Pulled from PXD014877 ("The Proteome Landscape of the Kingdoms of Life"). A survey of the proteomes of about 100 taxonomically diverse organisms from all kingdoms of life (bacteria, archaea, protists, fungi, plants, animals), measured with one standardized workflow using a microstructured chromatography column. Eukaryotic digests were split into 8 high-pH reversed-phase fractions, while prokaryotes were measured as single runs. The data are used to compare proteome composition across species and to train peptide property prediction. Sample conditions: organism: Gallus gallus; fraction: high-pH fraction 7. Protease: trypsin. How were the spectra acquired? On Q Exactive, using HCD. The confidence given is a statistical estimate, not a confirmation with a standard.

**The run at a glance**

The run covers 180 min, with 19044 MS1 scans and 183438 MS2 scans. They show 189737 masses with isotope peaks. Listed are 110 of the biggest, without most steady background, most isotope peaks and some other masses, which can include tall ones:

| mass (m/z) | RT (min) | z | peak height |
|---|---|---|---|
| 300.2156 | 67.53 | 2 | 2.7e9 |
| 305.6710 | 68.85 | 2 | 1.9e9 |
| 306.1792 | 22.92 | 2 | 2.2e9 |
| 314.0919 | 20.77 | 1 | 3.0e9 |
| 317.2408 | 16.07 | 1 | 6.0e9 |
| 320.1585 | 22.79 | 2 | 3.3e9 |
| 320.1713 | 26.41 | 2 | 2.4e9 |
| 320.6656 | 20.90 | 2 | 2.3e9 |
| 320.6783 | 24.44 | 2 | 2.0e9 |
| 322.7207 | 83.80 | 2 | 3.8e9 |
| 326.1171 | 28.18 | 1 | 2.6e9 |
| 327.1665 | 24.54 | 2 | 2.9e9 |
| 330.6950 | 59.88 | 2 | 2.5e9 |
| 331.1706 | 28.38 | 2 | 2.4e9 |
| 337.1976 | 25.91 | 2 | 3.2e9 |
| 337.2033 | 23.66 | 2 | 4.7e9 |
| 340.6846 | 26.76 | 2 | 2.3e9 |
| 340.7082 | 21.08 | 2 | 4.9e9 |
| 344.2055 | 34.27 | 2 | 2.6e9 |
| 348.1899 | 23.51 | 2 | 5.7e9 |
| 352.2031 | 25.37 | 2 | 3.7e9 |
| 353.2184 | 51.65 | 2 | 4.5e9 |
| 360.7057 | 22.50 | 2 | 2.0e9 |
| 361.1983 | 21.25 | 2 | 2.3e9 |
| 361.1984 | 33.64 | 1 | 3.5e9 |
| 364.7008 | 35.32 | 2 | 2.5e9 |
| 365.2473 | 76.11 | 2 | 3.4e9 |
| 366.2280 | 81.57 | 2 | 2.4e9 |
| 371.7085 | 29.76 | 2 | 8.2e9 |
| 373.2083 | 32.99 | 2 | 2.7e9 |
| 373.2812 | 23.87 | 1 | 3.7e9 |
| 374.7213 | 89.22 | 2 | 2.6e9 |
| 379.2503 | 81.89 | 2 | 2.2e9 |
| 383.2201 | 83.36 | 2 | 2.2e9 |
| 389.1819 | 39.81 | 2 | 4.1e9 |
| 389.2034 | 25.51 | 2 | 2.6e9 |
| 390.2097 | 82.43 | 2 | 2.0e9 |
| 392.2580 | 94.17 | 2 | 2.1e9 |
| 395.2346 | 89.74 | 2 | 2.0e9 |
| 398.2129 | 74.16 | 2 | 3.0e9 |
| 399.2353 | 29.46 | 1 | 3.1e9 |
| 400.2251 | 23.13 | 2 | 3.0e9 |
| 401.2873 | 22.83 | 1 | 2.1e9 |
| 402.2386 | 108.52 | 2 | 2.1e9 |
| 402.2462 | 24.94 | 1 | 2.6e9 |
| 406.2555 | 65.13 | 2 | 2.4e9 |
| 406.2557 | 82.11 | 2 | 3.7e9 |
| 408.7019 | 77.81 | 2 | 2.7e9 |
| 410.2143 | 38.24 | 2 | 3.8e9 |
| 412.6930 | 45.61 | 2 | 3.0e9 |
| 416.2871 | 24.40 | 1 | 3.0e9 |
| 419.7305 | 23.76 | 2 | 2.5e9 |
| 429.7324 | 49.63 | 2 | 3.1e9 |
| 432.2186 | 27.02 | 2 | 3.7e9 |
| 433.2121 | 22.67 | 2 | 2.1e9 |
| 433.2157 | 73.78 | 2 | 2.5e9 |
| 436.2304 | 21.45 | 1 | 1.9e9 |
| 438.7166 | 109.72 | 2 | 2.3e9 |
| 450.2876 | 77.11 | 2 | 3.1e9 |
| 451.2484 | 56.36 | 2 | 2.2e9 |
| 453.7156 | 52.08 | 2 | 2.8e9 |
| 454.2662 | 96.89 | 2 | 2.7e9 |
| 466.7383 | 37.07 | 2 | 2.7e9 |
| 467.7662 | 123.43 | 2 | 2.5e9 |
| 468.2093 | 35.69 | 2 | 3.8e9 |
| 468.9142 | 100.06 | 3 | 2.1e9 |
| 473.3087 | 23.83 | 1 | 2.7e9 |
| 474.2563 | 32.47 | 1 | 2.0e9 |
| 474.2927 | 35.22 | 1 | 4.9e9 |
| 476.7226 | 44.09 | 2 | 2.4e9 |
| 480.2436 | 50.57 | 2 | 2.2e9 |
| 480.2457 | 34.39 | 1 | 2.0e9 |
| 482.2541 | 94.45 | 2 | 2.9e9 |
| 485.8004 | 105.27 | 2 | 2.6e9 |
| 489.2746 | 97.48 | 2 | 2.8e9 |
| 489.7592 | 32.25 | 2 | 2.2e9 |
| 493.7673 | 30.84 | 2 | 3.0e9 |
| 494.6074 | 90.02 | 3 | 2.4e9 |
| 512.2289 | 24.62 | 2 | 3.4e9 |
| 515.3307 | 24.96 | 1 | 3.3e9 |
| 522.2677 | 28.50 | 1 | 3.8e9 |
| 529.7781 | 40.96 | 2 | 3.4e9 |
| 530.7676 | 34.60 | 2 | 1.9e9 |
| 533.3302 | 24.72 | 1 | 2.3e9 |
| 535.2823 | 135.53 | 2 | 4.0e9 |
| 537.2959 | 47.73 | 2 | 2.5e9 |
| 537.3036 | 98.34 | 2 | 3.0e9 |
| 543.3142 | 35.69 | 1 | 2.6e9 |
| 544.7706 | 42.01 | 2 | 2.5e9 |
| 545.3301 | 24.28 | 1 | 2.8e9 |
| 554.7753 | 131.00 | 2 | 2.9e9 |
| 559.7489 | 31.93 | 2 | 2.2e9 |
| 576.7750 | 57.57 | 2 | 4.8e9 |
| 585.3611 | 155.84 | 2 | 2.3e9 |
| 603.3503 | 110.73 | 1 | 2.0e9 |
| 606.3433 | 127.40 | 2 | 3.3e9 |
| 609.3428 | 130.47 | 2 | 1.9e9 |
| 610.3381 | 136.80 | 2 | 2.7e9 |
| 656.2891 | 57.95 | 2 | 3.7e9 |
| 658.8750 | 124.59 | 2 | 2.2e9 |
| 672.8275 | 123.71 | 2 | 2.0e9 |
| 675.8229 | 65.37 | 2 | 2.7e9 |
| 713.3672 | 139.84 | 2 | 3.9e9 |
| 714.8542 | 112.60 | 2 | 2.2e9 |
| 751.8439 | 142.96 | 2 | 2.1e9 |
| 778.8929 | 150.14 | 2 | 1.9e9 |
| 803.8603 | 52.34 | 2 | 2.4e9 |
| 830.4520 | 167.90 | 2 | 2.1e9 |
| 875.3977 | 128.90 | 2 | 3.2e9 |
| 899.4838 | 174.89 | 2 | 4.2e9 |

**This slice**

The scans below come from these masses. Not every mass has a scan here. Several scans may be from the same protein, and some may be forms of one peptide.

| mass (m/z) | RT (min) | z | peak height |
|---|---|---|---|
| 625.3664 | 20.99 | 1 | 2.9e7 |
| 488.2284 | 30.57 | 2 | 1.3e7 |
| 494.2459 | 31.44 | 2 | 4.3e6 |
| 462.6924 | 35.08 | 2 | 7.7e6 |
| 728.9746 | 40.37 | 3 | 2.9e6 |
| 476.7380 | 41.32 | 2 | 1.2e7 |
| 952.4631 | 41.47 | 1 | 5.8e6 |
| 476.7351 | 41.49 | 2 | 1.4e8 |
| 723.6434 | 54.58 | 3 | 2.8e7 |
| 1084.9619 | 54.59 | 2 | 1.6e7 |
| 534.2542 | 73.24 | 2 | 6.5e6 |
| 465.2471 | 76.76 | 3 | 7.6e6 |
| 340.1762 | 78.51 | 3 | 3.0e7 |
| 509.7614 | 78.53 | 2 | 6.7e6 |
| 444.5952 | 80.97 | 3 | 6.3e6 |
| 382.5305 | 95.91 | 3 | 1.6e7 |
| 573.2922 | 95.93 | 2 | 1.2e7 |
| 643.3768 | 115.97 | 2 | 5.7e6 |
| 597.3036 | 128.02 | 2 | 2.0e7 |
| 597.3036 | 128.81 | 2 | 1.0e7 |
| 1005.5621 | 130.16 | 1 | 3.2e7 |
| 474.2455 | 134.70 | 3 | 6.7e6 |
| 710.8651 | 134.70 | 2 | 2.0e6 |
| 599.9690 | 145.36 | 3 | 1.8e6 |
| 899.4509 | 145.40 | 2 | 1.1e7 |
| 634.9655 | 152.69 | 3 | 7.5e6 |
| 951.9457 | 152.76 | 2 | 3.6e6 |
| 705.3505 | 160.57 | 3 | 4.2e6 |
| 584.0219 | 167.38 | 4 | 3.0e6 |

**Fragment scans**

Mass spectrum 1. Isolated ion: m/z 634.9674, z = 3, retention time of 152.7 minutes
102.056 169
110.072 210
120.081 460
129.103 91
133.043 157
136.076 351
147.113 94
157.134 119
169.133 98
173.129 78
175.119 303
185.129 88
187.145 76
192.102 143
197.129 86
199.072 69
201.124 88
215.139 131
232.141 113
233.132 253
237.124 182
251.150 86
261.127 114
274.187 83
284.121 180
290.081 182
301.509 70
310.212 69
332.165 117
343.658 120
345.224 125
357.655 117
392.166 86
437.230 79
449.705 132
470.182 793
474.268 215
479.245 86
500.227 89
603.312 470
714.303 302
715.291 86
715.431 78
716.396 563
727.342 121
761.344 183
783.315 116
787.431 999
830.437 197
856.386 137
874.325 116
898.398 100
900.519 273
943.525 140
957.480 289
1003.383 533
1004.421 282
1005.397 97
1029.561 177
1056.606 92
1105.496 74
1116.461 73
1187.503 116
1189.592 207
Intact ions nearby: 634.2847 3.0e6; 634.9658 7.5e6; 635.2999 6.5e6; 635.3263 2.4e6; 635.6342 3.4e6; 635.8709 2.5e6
Marked peaks: -
First choice: unassigned

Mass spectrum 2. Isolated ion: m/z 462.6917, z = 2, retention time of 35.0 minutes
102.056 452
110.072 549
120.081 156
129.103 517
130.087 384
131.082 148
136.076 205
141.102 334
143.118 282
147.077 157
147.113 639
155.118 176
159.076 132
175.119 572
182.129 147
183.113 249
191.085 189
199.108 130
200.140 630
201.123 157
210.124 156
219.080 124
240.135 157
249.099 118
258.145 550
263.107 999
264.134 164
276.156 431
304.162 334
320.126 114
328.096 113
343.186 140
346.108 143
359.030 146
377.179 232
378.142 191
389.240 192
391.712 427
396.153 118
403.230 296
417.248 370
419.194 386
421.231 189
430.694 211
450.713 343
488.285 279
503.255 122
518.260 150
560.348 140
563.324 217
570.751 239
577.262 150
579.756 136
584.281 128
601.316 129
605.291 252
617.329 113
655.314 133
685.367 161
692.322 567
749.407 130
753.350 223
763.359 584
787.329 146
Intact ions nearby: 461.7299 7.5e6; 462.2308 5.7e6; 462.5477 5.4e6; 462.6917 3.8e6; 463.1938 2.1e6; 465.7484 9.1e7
Marked peaks: y1 +K (147.11), y2 +E (276.16), y4 +WD (577.26), b2 +M(ox)A (219.08), y1-H2O (129.10), y1-NH3 (130.09), y2-H2O (258.15), a2 (191.09), a3 (320.13), parent-CH4SO^2+ (430.69), immonium E (102.06)
First choice: M(ox)AEWDEK, probability 98%
Protein: Isobutyryl-CoA dehydrogenase, mitochondrial (ACAD8, F1NNW2)

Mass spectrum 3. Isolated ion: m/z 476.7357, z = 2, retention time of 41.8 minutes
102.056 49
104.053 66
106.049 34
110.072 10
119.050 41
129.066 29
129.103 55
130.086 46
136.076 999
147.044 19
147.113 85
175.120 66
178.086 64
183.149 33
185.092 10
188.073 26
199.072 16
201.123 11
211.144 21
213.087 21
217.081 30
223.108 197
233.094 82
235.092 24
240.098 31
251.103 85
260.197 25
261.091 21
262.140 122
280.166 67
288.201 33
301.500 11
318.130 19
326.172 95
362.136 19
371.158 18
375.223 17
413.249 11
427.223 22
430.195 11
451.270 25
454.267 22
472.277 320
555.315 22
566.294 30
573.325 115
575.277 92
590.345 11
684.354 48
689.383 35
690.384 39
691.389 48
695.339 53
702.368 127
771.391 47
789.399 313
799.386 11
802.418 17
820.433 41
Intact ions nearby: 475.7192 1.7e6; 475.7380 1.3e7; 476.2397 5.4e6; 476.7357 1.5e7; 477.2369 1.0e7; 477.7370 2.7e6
Marked peaks: y1 +K (147.11), y2 +D (262.14), y3 +I (375.22), y4 +P (472.28), y5 +T (573.33), y6 +E (702.37), y7 +S (789.40), b2 +YS (251.10), y1-H2O (129.10), y1-NH3 (130.09), y4-H2O (454.27), y5-H2O (555.32), y6-H2O (684.35), y7-H2O (771.39), b2-H2O (233.09), b3-H2O (362.14), a2 (223.11), internal-PI-CO (183.15), internal-SE-H2O (199.07), internal-PI (211.14), internal-SE (217.08), internal-SET (318.13), internal-PID (326.17), immonium E (102.06), immonium Y (136.08)
First choice: YSETPIDK, probability 99%
Protein: Scaffold protein ILK (ILK, Q9DF58)

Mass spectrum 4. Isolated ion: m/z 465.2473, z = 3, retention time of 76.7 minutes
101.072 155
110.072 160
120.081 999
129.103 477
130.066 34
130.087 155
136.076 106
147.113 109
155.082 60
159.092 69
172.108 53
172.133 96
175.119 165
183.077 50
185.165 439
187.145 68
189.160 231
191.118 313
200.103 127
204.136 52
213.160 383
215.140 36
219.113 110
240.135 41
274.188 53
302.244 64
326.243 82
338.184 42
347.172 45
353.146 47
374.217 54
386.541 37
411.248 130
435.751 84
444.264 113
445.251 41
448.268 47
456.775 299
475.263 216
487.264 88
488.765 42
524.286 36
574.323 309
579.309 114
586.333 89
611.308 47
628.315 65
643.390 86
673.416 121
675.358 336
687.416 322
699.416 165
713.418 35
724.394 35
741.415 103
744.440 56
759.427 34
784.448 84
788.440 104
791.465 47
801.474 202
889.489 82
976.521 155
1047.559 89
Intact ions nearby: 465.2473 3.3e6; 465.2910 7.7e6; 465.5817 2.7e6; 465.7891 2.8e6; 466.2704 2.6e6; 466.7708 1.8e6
Marked peaks: y1 +R (175.12), y2 +V (274.19), y3 +H (411.25), y5 +TY (675.36), y5^2+ (338.18), y6 +L (788.44), y7 +T (889.49), y7^2+ (445.25), y8 +S (976.52), y8^2+ (488.77), y9 +A (1047.56), y9^2+ (524.29), b2 +FA (219.11), b3 +Q (347.17), y10-H2O^2+ (579.31), a2 (191.12), immonium Q (101.07), immonium H (110.07), immonium F (120.08), immonium Y (136.08)
First choice: FAQASTLTYHVR, probability 99%
Protein: Myoneurin (MYNN, Q9NPC7, Homo sapiens)

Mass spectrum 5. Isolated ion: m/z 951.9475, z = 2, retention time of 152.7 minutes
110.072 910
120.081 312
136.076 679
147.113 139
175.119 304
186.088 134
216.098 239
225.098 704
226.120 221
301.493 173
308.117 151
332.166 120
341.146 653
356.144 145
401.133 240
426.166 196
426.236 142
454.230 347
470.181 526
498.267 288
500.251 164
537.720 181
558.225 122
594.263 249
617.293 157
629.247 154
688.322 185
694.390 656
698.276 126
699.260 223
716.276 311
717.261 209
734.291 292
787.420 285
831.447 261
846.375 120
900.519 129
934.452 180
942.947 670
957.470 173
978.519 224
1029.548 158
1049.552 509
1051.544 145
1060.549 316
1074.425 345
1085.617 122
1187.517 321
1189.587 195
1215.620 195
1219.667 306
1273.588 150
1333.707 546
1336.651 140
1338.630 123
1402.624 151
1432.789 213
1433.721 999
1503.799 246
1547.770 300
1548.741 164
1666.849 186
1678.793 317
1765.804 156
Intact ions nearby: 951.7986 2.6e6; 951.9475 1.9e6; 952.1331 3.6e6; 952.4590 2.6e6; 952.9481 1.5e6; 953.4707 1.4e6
Marked peaks: y1 +R (175.12), y7 (787.42), y8 +I (900.52), y9 +E (1029.55), y10 +C(cam) (1189.59), y11 +F (1336.65), y12 +P (1433.72), y13 +N (1547.77), y14 +M (1678.79), y15 +S (1765.80), b2 +HS (225.10), b3 +M (356.14), b4 +N (470.18), b10 (1187.52), b10^2+ (594.26), parent-H2O^2+ (942.95), immonium H (110.07), immonium F (120.08)
First choice: HSMNPFC(cam)EIAVE(me)EAVR, probability 45% / HSMNPFC(cam)EIAVEE(me)AVR, probability 45%
Protein: Electron transfer flavoprotein subunit beta (ETFB, P38117, Homo sapiens)

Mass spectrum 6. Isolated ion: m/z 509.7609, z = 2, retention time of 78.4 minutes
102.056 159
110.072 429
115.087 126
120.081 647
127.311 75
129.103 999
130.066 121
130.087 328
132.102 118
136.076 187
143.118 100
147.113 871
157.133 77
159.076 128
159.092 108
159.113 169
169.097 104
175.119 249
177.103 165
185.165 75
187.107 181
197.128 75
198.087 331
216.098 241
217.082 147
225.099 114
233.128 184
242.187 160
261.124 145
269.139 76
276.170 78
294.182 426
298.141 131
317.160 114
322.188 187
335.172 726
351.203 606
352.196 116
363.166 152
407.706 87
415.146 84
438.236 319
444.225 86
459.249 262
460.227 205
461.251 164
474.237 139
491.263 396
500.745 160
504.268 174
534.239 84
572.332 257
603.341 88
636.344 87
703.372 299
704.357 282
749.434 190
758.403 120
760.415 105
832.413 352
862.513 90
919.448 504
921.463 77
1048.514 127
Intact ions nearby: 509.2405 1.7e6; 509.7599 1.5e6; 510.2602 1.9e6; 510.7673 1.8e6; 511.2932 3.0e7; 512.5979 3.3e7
Marked peaks: y1 +R (175.12), y4 +TAN (461.25), y6 +LE (703.37), y7 +E (832.41), y8 +S (919.45), y8^2+ (460.23), b2 +VS (187.11), y4-NH3 (444.23), y7-H2O^2+ (407.71), b2-H2O (169.10), b3-H2O (298.14), a2 (159.11), immonium E (102.06)
First choice: VSELETANR, probability 85%
Protein: Spindle assembly abnormal protein 6 homolog (sass6, Q7ZVT3, Danio rerio)

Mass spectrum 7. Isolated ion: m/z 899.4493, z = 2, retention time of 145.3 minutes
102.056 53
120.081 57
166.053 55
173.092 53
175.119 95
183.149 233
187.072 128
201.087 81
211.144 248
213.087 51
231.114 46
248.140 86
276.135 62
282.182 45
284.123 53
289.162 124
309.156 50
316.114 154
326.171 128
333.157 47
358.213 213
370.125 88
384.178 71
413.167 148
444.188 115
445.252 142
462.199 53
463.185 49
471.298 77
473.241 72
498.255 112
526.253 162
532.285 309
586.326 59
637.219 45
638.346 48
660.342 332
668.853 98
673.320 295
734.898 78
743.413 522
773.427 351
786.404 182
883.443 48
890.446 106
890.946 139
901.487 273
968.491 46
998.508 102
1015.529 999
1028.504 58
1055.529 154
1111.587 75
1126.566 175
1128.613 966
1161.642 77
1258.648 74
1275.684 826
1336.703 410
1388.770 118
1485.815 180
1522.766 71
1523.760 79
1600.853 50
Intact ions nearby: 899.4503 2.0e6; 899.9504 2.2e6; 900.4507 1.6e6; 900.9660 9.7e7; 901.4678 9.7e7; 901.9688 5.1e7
Marked peaks: y1 +R (175.12), y7 (968.49), y8 +S (1055.53), y9 +A (1126.57), y11 +PL (1336.70), y11^2+ (668.85), y13 +GE (1522.77), b2 +QF (276.14), b3 +G (333.16), b4 +E (462.20), y11-NH3^2+ (660.34), b4-H2O (444.19), a2 (248.14), parent-H2O^2+ (890.45), parent-NH3^2+ (890.95), immonium E (102.06), immonium F (120.08), y13 isotope (1523.76)
First choice: QFGEPLASNQYLQFR, probability 99%
Protein: Isobutyryl-CoA dehydrogenase, mitochondrial (ACAD8, F1NNW2)

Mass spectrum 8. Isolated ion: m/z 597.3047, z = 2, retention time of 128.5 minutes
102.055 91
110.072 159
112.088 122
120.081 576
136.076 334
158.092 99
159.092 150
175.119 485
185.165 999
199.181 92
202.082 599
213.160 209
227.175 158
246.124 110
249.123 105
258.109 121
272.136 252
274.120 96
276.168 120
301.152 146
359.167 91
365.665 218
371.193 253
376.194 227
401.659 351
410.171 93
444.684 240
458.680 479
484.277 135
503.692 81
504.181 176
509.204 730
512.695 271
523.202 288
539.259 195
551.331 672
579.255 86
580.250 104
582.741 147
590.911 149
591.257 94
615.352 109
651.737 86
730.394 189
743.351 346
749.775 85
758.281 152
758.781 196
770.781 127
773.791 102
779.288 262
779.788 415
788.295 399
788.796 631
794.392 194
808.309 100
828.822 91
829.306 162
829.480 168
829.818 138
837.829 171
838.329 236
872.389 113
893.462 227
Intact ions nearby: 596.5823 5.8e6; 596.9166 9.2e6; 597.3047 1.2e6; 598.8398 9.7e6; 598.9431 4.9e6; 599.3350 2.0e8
Marked peaks: y1 +R (175.12), y6 (794.39), y7 +V (893.46), b2 +SN (202.08), b3 +V (301.15), y1-NH3 (158.09), y6-CH4SO (730.39), immonium R-NH3 (112.09)
First choice: SNVVDM(ox)LIMR, probability 65% / SNVVDMLIM(ox)R, probability 25%
Protein: Scaffold protein ILK (ILK, Q9DF58)

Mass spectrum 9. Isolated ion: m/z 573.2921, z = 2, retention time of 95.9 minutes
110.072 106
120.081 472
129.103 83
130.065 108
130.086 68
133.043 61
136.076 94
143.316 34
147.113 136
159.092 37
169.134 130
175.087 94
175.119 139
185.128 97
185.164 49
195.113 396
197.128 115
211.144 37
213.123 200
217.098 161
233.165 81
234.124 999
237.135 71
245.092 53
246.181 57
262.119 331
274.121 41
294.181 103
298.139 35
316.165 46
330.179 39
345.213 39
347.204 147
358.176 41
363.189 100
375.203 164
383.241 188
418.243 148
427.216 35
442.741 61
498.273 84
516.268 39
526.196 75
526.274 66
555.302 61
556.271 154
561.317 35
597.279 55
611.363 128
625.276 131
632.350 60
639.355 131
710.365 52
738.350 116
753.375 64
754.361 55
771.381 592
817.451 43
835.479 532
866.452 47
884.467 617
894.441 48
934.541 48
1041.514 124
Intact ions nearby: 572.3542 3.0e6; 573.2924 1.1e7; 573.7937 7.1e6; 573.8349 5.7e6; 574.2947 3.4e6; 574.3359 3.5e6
Marked peaks: y1 +K (147.11), y2 +V (246.18), y3 +H (383.24), y4 +D (498.27), y6 +C(cam)L (771.38), y7 +L (884.47), y7^2+ (442.74), y8^2+ +F (516.27), b2 +NF (262.12), b3 +L (375.20), y1-H2O (129.10), y1-NH3 (130.09), y6-H2O (753.38), y6-NH3 (754.36), y7-H2O (866.45), b2-NH3 (245.09), b3-NH3 (358.18), a2 (234.12), a3 (347.20), internal-HV (237.14), internal-LC(cam) (274.12), immonium H (110.07), immonium F (120.08), immonium C(cam) (133.04)
First choice: NFLC(cam)LDHVK, probability 99%
Protein: DNA excision repair protein ERCC-6-like (ERCC6L, A0A8V0YRH6)

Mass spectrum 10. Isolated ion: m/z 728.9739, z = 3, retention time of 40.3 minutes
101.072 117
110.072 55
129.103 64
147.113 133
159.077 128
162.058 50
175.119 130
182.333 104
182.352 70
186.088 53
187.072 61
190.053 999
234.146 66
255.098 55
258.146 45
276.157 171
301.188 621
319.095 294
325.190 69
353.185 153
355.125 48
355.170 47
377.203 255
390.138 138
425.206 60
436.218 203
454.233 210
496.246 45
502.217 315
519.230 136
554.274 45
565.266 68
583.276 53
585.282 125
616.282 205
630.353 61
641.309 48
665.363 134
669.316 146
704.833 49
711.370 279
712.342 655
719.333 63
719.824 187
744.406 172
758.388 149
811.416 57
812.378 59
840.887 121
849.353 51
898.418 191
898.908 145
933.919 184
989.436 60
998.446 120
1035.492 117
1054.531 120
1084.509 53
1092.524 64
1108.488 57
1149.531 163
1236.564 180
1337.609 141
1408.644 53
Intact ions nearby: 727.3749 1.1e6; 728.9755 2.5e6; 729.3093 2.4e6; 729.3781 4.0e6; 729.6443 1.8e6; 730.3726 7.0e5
Marked peaks: y1 +K (147.11), y3 +PG (301.19), y10 (1035.49), y11 +G (1092.52), y12 +G (1149.53), y13 +S (1236.56), y14 +T (1337.61), y14^2+ (669.32), y15 +A (1408.64), y15^2+ (704.83), y17^2+ +SQ (812.38), y18^2+ +G (840.89), y19^2+ +D (898.42), y20^2+ +A (933.92), y21^2+ +E (998.45), b1 +(ac)-M(ox) (190.05), b2 +E (319.10), b3 +A (390.14), y1-H2O (129.10), y21-H2O^2+ (989.44), b2-CH4SO (255.10), a1 (162.06), internal-AD-CO (159.08), internal-AD (187.07), immonium Q (101.07), immonium H (110.07)
First choice: (ac)-M(ox)EADGSQATSGGPGEAQHDPGK, probability 99%
Protein: RNA-binding protein Musashi homolog 2 (MSI2, A0A8V1AMH5)

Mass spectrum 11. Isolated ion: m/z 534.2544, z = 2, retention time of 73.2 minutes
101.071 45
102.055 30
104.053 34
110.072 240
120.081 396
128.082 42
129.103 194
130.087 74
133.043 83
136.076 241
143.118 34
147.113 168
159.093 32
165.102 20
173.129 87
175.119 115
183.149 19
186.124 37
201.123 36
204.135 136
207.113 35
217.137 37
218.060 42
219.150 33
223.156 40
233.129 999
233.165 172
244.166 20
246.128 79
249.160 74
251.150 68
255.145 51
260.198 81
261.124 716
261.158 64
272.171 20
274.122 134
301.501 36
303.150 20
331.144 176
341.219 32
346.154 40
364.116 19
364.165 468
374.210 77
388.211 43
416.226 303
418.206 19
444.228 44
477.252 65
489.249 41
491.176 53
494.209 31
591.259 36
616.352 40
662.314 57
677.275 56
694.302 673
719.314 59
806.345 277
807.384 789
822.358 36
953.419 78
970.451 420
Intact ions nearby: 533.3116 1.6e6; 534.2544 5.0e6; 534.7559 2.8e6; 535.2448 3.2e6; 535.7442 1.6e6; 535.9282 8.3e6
Marked peaks: y1 +K (147.11), y2 +G (204.14), y3 +C(cam) (364.17), y4 +I (477.25), y6 +C(cam)G (694.30), y7 +I (807.38), y8 +Y (970.45), b2 +PY (261.12), b3 +I (374.21), b5 +C(cam)G (591.26), y1-H2O (129.10), y1-NH3 (130.09), y2-H2O (186.12), y3-H2O (346.15), y6-NH3 (677.28), y8-NH3 (953.42), a2 (233.13), internal-C(cam)G (218.06), internal-IC(cam)-CO (246.13), internal-IC(cam) (274.12), internal-IC(cam)G (331.14), internal-IC(cam)GI (444.23), internal-C(cam)GIC(cam) (491.18), internal-YIC(cam)G (494.21), immonium C(cam) (133.04), immonium Y (136.08)
First choice: PYIC(cam)GIC(cam)GK, probability 98%
Protein: Myoneurin (MYNN, Q9NPC7, Homo sapiens)

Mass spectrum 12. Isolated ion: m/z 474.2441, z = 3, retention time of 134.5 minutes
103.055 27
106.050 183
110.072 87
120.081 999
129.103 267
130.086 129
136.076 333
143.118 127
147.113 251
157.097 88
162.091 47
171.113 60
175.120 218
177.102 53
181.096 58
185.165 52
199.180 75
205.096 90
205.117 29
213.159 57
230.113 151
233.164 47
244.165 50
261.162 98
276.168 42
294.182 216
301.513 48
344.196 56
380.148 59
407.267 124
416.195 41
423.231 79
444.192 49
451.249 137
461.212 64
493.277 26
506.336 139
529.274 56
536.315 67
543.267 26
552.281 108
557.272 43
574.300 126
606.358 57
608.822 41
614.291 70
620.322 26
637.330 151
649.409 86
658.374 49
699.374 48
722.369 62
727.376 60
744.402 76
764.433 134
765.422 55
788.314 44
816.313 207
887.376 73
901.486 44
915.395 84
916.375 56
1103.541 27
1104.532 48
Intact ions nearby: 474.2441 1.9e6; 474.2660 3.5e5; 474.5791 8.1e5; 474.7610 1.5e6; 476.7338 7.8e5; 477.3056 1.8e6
Marked peaks: y1 +R (175.12), y2 +T (276.17), y3 +F (423.23), y4 +I (536.32), y5 +L (649.41), y6 +D (764.43), y7 +H (901.49), y7^2+ (451.25), y9 +SD (1103.54), y9^2+ (552.28), y10^2+ +I (608.82), y11^2+ +G (637.33), b2 +FG (205.10), y9-H2O^2+ (543.27), a2 (177.10), immonium H (110.07), immonium F (120.08)
First choice: FGISDHDLIFTR, probability 99%
Protein: DNA excision repair protein ERCC-6-like (ERCC6L, A0A8V0YRH6)

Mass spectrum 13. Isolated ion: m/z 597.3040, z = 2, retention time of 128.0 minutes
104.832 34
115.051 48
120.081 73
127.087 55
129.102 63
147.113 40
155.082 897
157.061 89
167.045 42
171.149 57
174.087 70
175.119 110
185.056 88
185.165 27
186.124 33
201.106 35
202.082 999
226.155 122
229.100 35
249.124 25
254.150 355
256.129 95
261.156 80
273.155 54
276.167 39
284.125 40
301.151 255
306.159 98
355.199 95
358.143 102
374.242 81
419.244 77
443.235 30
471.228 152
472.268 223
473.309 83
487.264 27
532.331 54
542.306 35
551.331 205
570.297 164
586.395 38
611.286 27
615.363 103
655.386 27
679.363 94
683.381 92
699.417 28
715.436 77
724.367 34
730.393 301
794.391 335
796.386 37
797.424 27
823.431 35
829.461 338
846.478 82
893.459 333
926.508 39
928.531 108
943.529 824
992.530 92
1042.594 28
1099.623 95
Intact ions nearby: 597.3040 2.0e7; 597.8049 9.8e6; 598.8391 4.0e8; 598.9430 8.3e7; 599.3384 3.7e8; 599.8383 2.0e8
Marked peaks: y1 +R (175.12), y2 +M (306.16), y3 +I (419.24), y4 +L (532.33), y5 +M(ox) (679.36), y6 +D (794.39), y7 +V (893.46), y8 +V (992.53), b2 +SN (202.08), b3 +V (301.15), y5-CH4SO (615.36), y6-CH4SO (730.39), y7-CH4SO (829.46), y8-CH4SO (928.53), b2-NH3 (185.06), b3-NH3 (284.13), a2 (174.09), a3 (273.16)
First choice: SNVVDM(ox)LIMR, probability 99%
Protein: Scaffold protein ILK (ILK, Q9DF58)

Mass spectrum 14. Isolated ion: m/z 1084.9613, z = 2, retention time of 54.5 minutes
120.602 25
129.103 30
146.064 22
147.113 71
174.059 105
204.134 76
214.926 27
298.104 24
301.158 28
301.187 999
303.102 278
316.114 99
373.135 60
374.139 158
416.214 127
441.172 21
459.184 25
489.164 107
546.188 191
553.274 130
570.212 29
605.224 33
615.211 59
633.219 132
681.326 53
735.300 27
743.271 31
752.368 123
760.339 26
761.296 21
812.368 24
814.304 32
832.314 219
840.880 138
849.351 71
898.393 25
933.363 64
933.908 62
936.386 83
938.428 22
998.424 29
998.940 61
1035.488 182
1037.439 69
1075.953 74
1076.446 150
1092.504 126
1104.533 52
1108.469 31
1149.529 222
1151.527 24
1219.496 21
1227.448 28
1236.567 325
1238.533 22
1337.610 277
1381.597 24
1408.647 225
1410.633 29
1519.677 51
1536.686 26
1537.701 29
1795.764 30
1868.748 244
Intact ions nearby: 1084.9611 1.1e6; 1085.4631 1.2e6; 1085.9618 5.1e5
Against scan 10, the neutral mass is about 15.99 Da lighter. The peaks in common include scan 10's y12, y13, y14, y15, y17^2+, y18^2+, y20^2+ and y21^2+. Moved by the same mass: that scan's b1 to 174.06, b2 to 303.10, b3 to 374.14.
Marked peaks: y1 +K (147.11), y2 +G (204.13), y3 +P (301.19), y4 +D (416.21), y5 +H (553.27), y6 +Q (681.33), y7 +A (752.37), y9 +GE (938.43), y10 +P (1035.49), y11 +G (1092.50), y12 +G (1149.53), y13 +S (1236.57), y14 +T (1337.61), y15 +A (1408.65), y16 +Q (1536.69), y17^2+ +S (812.37), y18^2+ +G (840.88), y19 +D (1795.76), y19^2+ (898.39), y20^2+ +A (933.91), y21^2+ +E (998.42), b1 +(ac)-M (174.06), b2 +E (303.10), b3 +A (374.14), b4 +D (489.16), b5 +G (546.19), b6 +S (633.22), b8 +QA (832.31), b9 +T (933.36), b19 (1868.75), y1-H2O (129.10), y16-NH3 (1519.68), y16-NH3^2+ (760.34), b6-H2O (615.21), b7-H2O (743.27), b8-H2O (814.30), a1 (146.06), a6 (605.22), parent-H2O^2+ (1075.95), parent-NH3^2+ (1076.45), internal-EAD-H2O (298.10), internal-EAD (316.11), internal-EADG (373.14), y16 isotope (1537.70)
First choice: (ac)-MEADGSQATSGGPGEAQHDPGK, probability 99%
Protein: RNA-binding protein Musashi homolog 2 (MSI2, A0A8V1AMH5)

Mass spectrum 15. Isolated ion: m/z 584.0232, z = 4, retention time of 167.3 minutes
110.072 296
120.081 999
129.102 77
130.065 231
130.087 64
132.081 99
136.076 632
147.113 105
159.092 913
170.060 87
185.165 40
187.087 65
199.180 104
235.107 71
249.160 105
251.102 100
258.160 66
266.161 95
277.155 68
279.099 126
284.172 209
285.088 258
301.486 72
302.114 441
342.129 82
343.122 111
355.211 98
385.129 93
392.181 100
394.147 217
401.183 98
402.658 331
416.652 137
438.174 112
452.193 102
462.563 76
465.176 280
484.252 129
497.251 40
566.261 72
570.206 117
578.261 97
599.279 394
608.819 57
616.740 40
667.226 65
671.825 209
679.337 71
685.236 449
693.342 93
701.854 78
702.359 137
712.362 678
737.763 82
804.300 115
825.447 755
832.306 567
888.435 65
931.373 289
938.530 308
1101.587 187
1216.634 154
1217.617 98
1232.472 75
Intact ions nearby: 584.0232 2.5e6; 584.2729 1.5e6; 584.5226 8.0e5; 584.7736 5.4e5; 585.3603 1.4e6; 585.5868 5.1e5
Marked peaks: y1 +K (147.11), y2 +H (284.17), y3 +A (355.21), y4 +E (484.25), y5 +D (599.28), y6 +L (712.36), y7 +I (825.45), y8 +I (938.53), y9 +Y (1101.59), y10^2+ +D (608.82), y11^2+ +W (701.85), b3 +SC(cam)H (385.13), b5 +GQ (570.21), b6 +D (685.24), b6^2+ (343.12), b7 +F (832.31), b7^2+ (416.65), b8 +V (931.37), b10 +WD (1232.47), b10^2+ (616.74), y1-H2O (129.10), y1-NH3 (130.09), y2-H2O (266.16), y11-NH3^2+ (693.34), b6-H2O (667.23), internal-YI-CO (249.16), internal-DY-CO (251.10), internal-YI (277.16), internal-DY (279.10), internal-WD (302.11), internal-DYI (392.18), internal-VWD (401.18), internal-HGQD (438.17), internal-WDY (465.18), internal-WDYI (578.26), immonium H (110.07), immonium F (120.08), immonium Y (136.08), immonium W (159.09)
First choice: SC(cam)HGQDFVWDYIILDEAHK, probability 99%
Protein: DNA excision repair protein ERCC-6-like (ERCC6L, A0A8V0YRH6)

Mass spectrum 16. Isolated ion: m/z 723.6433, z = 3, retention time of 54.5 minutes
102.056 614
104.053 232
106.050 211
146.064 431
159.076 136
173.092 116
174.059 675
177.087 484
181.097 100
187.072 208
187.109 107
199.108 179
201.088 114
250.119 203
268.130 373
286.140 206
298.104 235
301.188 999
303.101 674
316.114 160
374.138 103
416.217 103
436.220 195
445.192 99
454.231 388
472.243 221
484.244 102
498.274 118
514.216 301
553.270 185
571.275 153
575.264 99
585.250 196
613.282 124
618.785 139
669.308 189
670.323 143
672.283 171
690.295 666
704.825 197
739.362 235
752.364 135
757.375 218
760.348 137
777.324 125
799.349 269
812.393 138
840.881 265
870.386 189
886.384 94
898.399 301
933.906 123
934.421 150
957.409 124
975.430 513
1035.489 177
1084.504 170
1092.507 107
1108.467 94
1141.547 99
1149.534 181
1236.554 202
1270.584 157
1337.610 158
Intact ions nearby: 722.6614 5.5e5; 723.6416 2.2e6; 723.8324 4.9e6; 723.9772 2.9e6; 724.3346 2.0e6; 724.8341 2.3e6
The same neutral mass as scan 14, at another charge and at about the same time. The peaks in common include scan 14's y10, y11, y12, y13, y14, y18^2+, y19^2+ and y20^2+.
Marked peaks: y3 +PGK (301.19), y4 +D (416.22), y5 +H (553.27), y7 +AQ (752.36), y10 +PGE (1035.49), y11 +G (1092.51), y12 +G (1149.53), y12^2+ (575.26), y13 +S (1236.55), y13^2+ (618.79), y14 +T (1337.61), y14^2+ (669.31), y15^2+ +A (704.83), y18^2+ +GSQ (840.88), y19^2+ +D (898.40), y20^2+ +A (933.91), b1 +(ac)-M (174.06), b2 +E (303.10), b3 +A (374.14), y2-NH3 (187.11), y16-NH3^2+ (760.35), a1 (146.06), internal-AD-CO (159.08), internal-AT (173.09), internal-AD (187.07), internal-EA (201.09), internal-EAD-H2O (298.10), internal-EAD (316.11), immonium E (102.06), immonium M (104.05)
First choice: (ac)-MEADGSQATSGGPGEAQHDPGK, probability 99%
Protein: RNA-binding protein Musashi homolog 2 (MSI2, A0A8V1AMH5)

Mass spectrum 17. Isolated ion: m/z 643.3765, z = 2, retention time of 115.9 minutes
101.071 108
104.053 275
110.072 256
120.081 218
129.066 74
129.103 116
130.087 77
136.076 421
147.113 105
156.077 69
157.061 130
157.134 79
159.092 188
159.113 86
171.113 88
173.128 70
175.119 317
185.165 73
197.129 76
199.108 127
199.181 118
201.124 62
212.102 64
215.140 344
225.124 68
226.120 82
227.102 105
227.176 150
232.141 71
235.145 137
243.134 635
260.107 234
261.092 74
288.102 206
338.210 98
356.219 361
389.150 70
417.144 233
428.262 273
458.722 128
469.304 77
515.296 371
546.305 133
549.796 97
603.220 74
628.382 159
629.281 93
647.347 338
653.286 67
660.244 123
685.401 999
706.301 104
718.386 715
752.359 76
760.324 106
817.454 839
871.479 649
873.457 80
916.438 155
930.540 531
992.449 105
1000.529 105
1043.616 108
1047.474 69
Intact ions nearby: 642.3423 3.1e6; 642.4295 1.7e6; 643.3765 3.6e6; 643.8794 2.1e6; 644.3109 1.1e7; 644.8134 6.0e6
Marked peaks: y1 +R (175.12), y5 (546.31), y6 +T (647.35), y7 +A (718.39), y8 +V (817.45), y9 +I (930.54), y10 +I (1043.62), b2 +EL (243.13), b3 +I (356.22), b4 +I (469.30), b2-H2O (225.12), b3-H2O (338.21), a2 (215.14)
First choice: ELIIVATSAVNR, probability 99%
Protein: Carboxymuconolactone decarboxylase-like domain-containing protein (LOC768709, A0A8V0X9L3)

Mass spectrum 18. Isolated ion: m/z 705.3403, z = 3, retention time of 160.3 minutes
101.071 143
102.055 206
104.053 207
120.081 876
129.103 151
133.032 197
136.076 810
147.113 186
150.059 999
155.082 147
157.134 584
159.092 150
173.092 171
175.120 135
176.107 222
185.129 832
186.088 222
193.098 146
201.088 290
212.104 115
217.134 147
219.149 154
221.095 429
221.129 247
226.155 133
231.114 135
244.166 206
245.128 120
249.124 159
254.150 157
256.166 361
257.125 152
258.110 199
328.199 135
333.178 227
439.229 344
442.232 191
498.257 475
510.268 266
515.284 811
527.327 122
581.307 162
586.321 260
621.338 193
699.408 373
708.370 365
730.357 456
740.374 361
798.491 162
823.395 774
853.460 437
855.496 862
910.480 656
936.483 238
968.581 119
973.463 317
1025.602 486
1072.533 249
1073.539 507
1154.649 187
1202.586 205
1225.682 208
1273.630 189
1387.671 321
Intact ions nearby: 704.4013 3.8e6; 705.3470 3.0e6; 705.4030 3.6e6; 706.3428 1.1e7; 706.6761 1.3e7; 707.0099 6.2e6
Marked peaks: y1 +K (147.11), b5 (740.37), b6 +L (853.46), b7 +G (910.48), b8 +Y (1073.54), b9 +E (1202.59), y1-H2O (129.10), a1 (102.06), immonium M (104.05), immonium Y (136.08)
First choice: EYYRKLGYELDGPYMSK isolated at M+2, probability 55%
Protein: Elongator complex protein 3 (elpc-3, Q23651, Caenorhabditis elegans), if the peptide is right

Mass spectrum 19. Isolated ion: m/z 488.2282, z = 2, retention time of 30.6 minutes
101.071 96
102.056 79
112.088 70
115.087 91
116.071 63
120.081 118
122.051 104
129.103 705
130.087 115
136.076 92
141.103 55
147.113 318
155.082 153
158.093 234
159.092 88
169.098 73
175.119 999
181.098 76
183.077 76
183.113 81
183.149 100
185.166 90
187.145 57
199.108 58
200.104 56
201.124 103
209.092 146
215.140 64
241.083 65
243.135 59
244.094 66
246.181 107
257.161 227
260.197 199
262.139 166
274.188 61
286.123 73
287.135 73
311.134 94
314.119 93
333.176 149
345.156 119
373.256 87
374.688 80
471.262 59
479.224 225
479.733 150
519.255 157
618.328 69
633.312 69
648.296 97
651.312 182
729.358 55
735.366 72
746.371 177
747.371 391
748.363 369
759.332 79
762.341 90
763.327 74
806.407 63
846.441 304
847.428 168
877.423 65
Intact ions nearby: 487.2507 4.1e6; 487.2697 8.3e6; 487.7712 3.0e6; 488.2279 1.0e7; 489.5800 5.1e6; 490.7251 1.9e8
Marked peaks: y1 +K (147.11), y2 +D (262.14), y3 +A (333.18), y4 +W (519.26), y5 +E (648.30), b2 +QA (200.10), y1-H2O (129.10), y1-NH3 (130.09), y6-NH3 (759.33), b2-NH3 (183.08), b3-NH3 (311.13), a1 (101.07), parent-H2O^2+ (479.22), immonium E (102.06), immonium W (159.09)
First choice: QAQEWADK, probability 95%
Protein: Intraflagellar transport protein 27 homolog (IFT27, A0A1D5PME6)

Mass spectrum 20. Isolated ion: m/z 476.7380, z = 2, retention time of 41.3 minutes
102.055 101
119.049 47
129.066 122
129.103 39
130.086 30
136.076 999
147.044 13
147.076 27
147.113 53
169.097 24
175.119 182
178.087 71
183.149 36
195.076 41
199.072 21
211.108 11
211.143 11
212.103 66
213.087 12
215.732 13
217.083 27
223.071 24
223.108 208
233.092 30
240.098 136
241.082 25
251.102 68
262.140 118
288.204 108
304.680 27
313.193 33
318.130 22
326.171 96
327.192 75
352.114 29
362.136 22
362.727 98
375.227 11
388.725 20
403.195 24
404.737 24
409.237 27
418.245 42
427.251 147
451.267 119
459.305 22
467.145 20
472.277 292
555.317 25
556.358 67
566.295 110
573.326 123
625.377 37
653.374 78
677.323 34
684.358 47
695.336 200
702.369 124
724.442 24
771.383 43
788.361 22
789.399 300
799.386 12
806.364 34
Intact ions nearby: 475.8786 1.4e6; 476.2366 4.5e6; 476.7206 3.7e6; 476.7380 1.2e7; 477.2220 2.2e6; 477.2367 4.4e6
The same precursor as scan 3. Shared peaks include that scan's b2, y1, y2, y3, y4, y5, y6 and y7.
Marked peaks: y1 +K (147.11), y2 +D (262.14), y3 +I (375.23), y4 +P (472.28), y5 +T (573.33), y6 +E (702.37), y7 +S (789.40), b2 +YS (251.10), b7 (806.36), y1-H2O (129.10), y1-NH3 (130.09), y5-H2O (555.32), y6-H2O (684.36), y7-H2O (771.38), b2-H2O (233.09), b3-H2O (362.14), a2 (223.11), internal-PI-CO (183.15), internal-SE-H2O (199.07), internal-PI (211.14), internal-SE (217.08), internal-SET (318.13), internal-PID (326.17), immonium E (102.06), immonium Y (136.08)
First choice: YSETPIDK, probability 90%
Protein: Scaffold protein ILK (ILK, Q9DF58)

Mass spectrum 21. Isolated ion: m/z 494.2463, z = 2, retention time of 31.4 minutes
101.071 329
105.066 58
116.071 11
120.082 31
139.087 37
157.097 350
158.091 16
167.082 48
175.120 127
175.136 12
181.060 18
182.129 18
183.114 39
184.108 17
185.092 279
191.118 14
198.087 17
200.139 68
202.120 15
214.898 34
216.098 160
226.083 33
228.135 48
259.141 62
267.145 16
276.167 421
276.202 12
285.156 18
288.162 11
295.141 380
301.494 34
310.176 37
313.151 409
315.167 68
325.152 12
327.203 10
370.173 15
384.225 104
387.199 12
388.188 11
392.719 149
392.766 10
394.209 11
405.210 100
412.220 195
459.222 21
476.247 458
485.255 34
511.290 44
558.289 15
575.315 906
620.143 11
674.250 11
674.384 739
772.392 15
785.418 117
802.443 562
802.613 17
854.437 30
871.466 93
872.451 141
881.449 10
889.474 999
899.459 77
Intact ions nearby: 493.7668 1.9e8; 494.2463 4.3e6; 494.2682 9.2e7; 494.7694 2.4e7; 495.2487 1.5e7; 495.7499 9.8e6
Marked peaks: -
First choice: not identified

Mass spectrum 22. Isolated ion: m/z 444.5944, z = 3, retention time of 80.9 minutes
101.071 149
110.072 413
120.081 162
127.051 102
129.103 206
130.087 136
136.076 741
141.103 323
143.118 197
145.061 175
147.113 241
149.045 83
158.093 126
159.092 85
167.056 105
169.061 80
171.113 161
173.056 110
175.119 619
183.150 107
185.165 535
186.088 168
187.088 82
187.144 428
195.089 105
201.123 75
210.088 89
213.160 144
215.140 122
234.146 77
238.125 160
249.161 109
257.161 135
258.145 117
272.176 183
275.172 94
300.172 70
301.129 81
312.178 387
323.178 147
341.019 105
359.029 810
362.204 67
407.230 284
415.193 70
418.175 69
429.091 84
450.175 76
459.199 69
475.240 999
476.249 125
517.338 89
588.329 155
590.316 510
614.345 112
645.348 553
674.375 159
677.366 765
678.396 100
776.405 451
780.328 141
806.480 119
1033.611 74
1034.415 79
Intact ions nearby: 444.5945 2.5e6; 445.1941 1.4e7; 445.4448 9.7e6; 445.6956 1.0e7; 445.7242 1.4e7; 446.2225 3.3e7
Marked peaks: y1 +K (147.11), y3 +PY (407.23), y6 +TK(cam)I (806.48), y8 +NL (1033.61), b2 +LG (171.11), y1-H2O (129.10), y1-NH3 (130.09), a2 (143.12), immonium Q (101.07), immonium Y (136.08)
First choice: LGQNLTK(cam)IPYK, probability 40%
Protein: Scaffold protein ILK (ILK, Q9DF58), if the peptide is right

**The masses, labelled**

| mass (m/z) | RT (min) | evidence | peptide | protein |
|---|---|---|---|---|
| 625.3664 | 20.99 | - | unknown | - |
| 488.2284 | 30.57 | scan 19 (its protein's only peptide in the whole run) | QAQEWADK | IFT27 (rests on one peptide) |
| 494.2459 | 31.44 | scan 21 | unknown | - |
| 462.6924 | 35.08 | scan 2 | M(ox)AEWDEK | ACAD8 |
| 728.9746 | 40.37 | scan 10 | (ac)-M(ox)EADGSQATSGGPGEAQHDPGK | MSI2 |
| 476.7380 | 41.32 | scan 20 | YSETPIDK | ILK |
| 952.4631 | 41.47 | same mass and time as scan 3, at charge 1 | YSETPIDK | ILK |
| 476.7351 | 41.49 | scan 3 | YSETPIDK | ILK |
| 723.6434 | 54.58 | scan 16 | (ac)-MEADGSQATSGGPGEAQHDPGK | MSI2 |
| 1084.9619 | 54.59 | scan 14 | (ac)-MEADGSQATSGGPGEAQHDPGK | MSI2 |
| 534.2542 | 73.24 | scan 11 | PYIC(cam)GIC(cam)GK | MYNN |
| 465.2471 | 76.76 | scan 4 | FAQASTLTYHVR | MYNN |
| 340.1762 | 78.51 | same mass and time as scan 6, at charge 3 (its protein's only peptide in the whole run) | VSELETANR | sass6 (rests on one peptide) |
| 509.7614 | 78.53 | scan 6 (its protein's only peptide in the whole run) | VSELETANR | sass6 (rests on one peptide) |
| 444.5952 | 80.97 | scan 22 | LGQNLTK(cam)IPYK (only a guess) | ILK, if the peptide is right |
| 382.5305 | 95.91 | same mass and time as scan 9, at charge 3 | NFLC(cam)LDHVK | ERCC6L |
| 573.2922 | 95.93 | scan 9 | NFLC(cam)LDHVK | ERCC6L |
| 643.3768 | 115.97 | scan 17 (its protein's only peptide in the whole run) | ELIIVATSAVNR | Carboxymuconolactone decarboxylase-like domain-containing protein (A0A8V0X9L3) (rests on one peptide) |
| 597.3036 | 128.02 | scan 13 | SNVVDM(ox)LIMR | ILK |
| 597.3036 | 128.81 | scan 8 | SNVVDM(ox)LIMR (site uncertain) | ILK |
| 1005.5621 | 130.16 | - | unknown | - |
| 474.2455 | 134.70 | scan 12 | FGISDHDLIFTR | ERCC6L |
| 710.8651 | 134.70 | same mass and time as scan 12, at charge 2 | FGISDHDLIFTR | ERCC6L |
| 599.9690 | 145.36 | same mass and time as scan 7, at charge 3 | QFGEPLASNQYLQFR | ACAD8 |
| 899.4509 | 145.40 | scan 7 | QFGEPLASNQYLQFR | ACAD8 |
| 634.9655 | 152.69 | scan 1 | unknown | - |
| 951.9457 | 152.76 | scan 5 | HSMNPFC(cam)EIAVE(me)EAVR (site uncertain) | ETFB |
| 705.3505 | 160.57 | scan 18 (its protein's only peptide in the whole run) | EYYRKLGYELDGPYMSK isolated at M+2 (uncertain) | elpc-3, if the peptide is right (rests on one peptide) |
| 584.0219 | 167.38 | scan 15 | SC(cam)HGQDFVWDYIILDEAHK | ERCC6L |

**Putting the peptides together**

- Scans 2 and 7: 2 peptides of Isobutyryl-CoA dehydrogenase, mitochondrial (ACAD8, F1NNW2). These scans cover residues 121-127 and 361-375 of its 472 residues.
- Scans 3, 8, 13 and 20: 2 peptides of Scaffold protein ILK (ILK, Q9DF58). These scans cover residues 47-56 and 132-139 of its 452 residues. Scan 22 may belong here too.
- Scans 4 and 11: 2 peptides of Myoneurin (MYNN, Q9NPC7, Homo sapiens). These scans cover residues 424-435 and 470-478 of its 610 residues.
- Scans 9, 12 and 15: 3 peptides of DNA excision repair protein ERCC-6-like (ERCC6L, A0A8V0YRH6). These scans cover residues 207-225, 375-383 and 664-675 of its 1277 residues.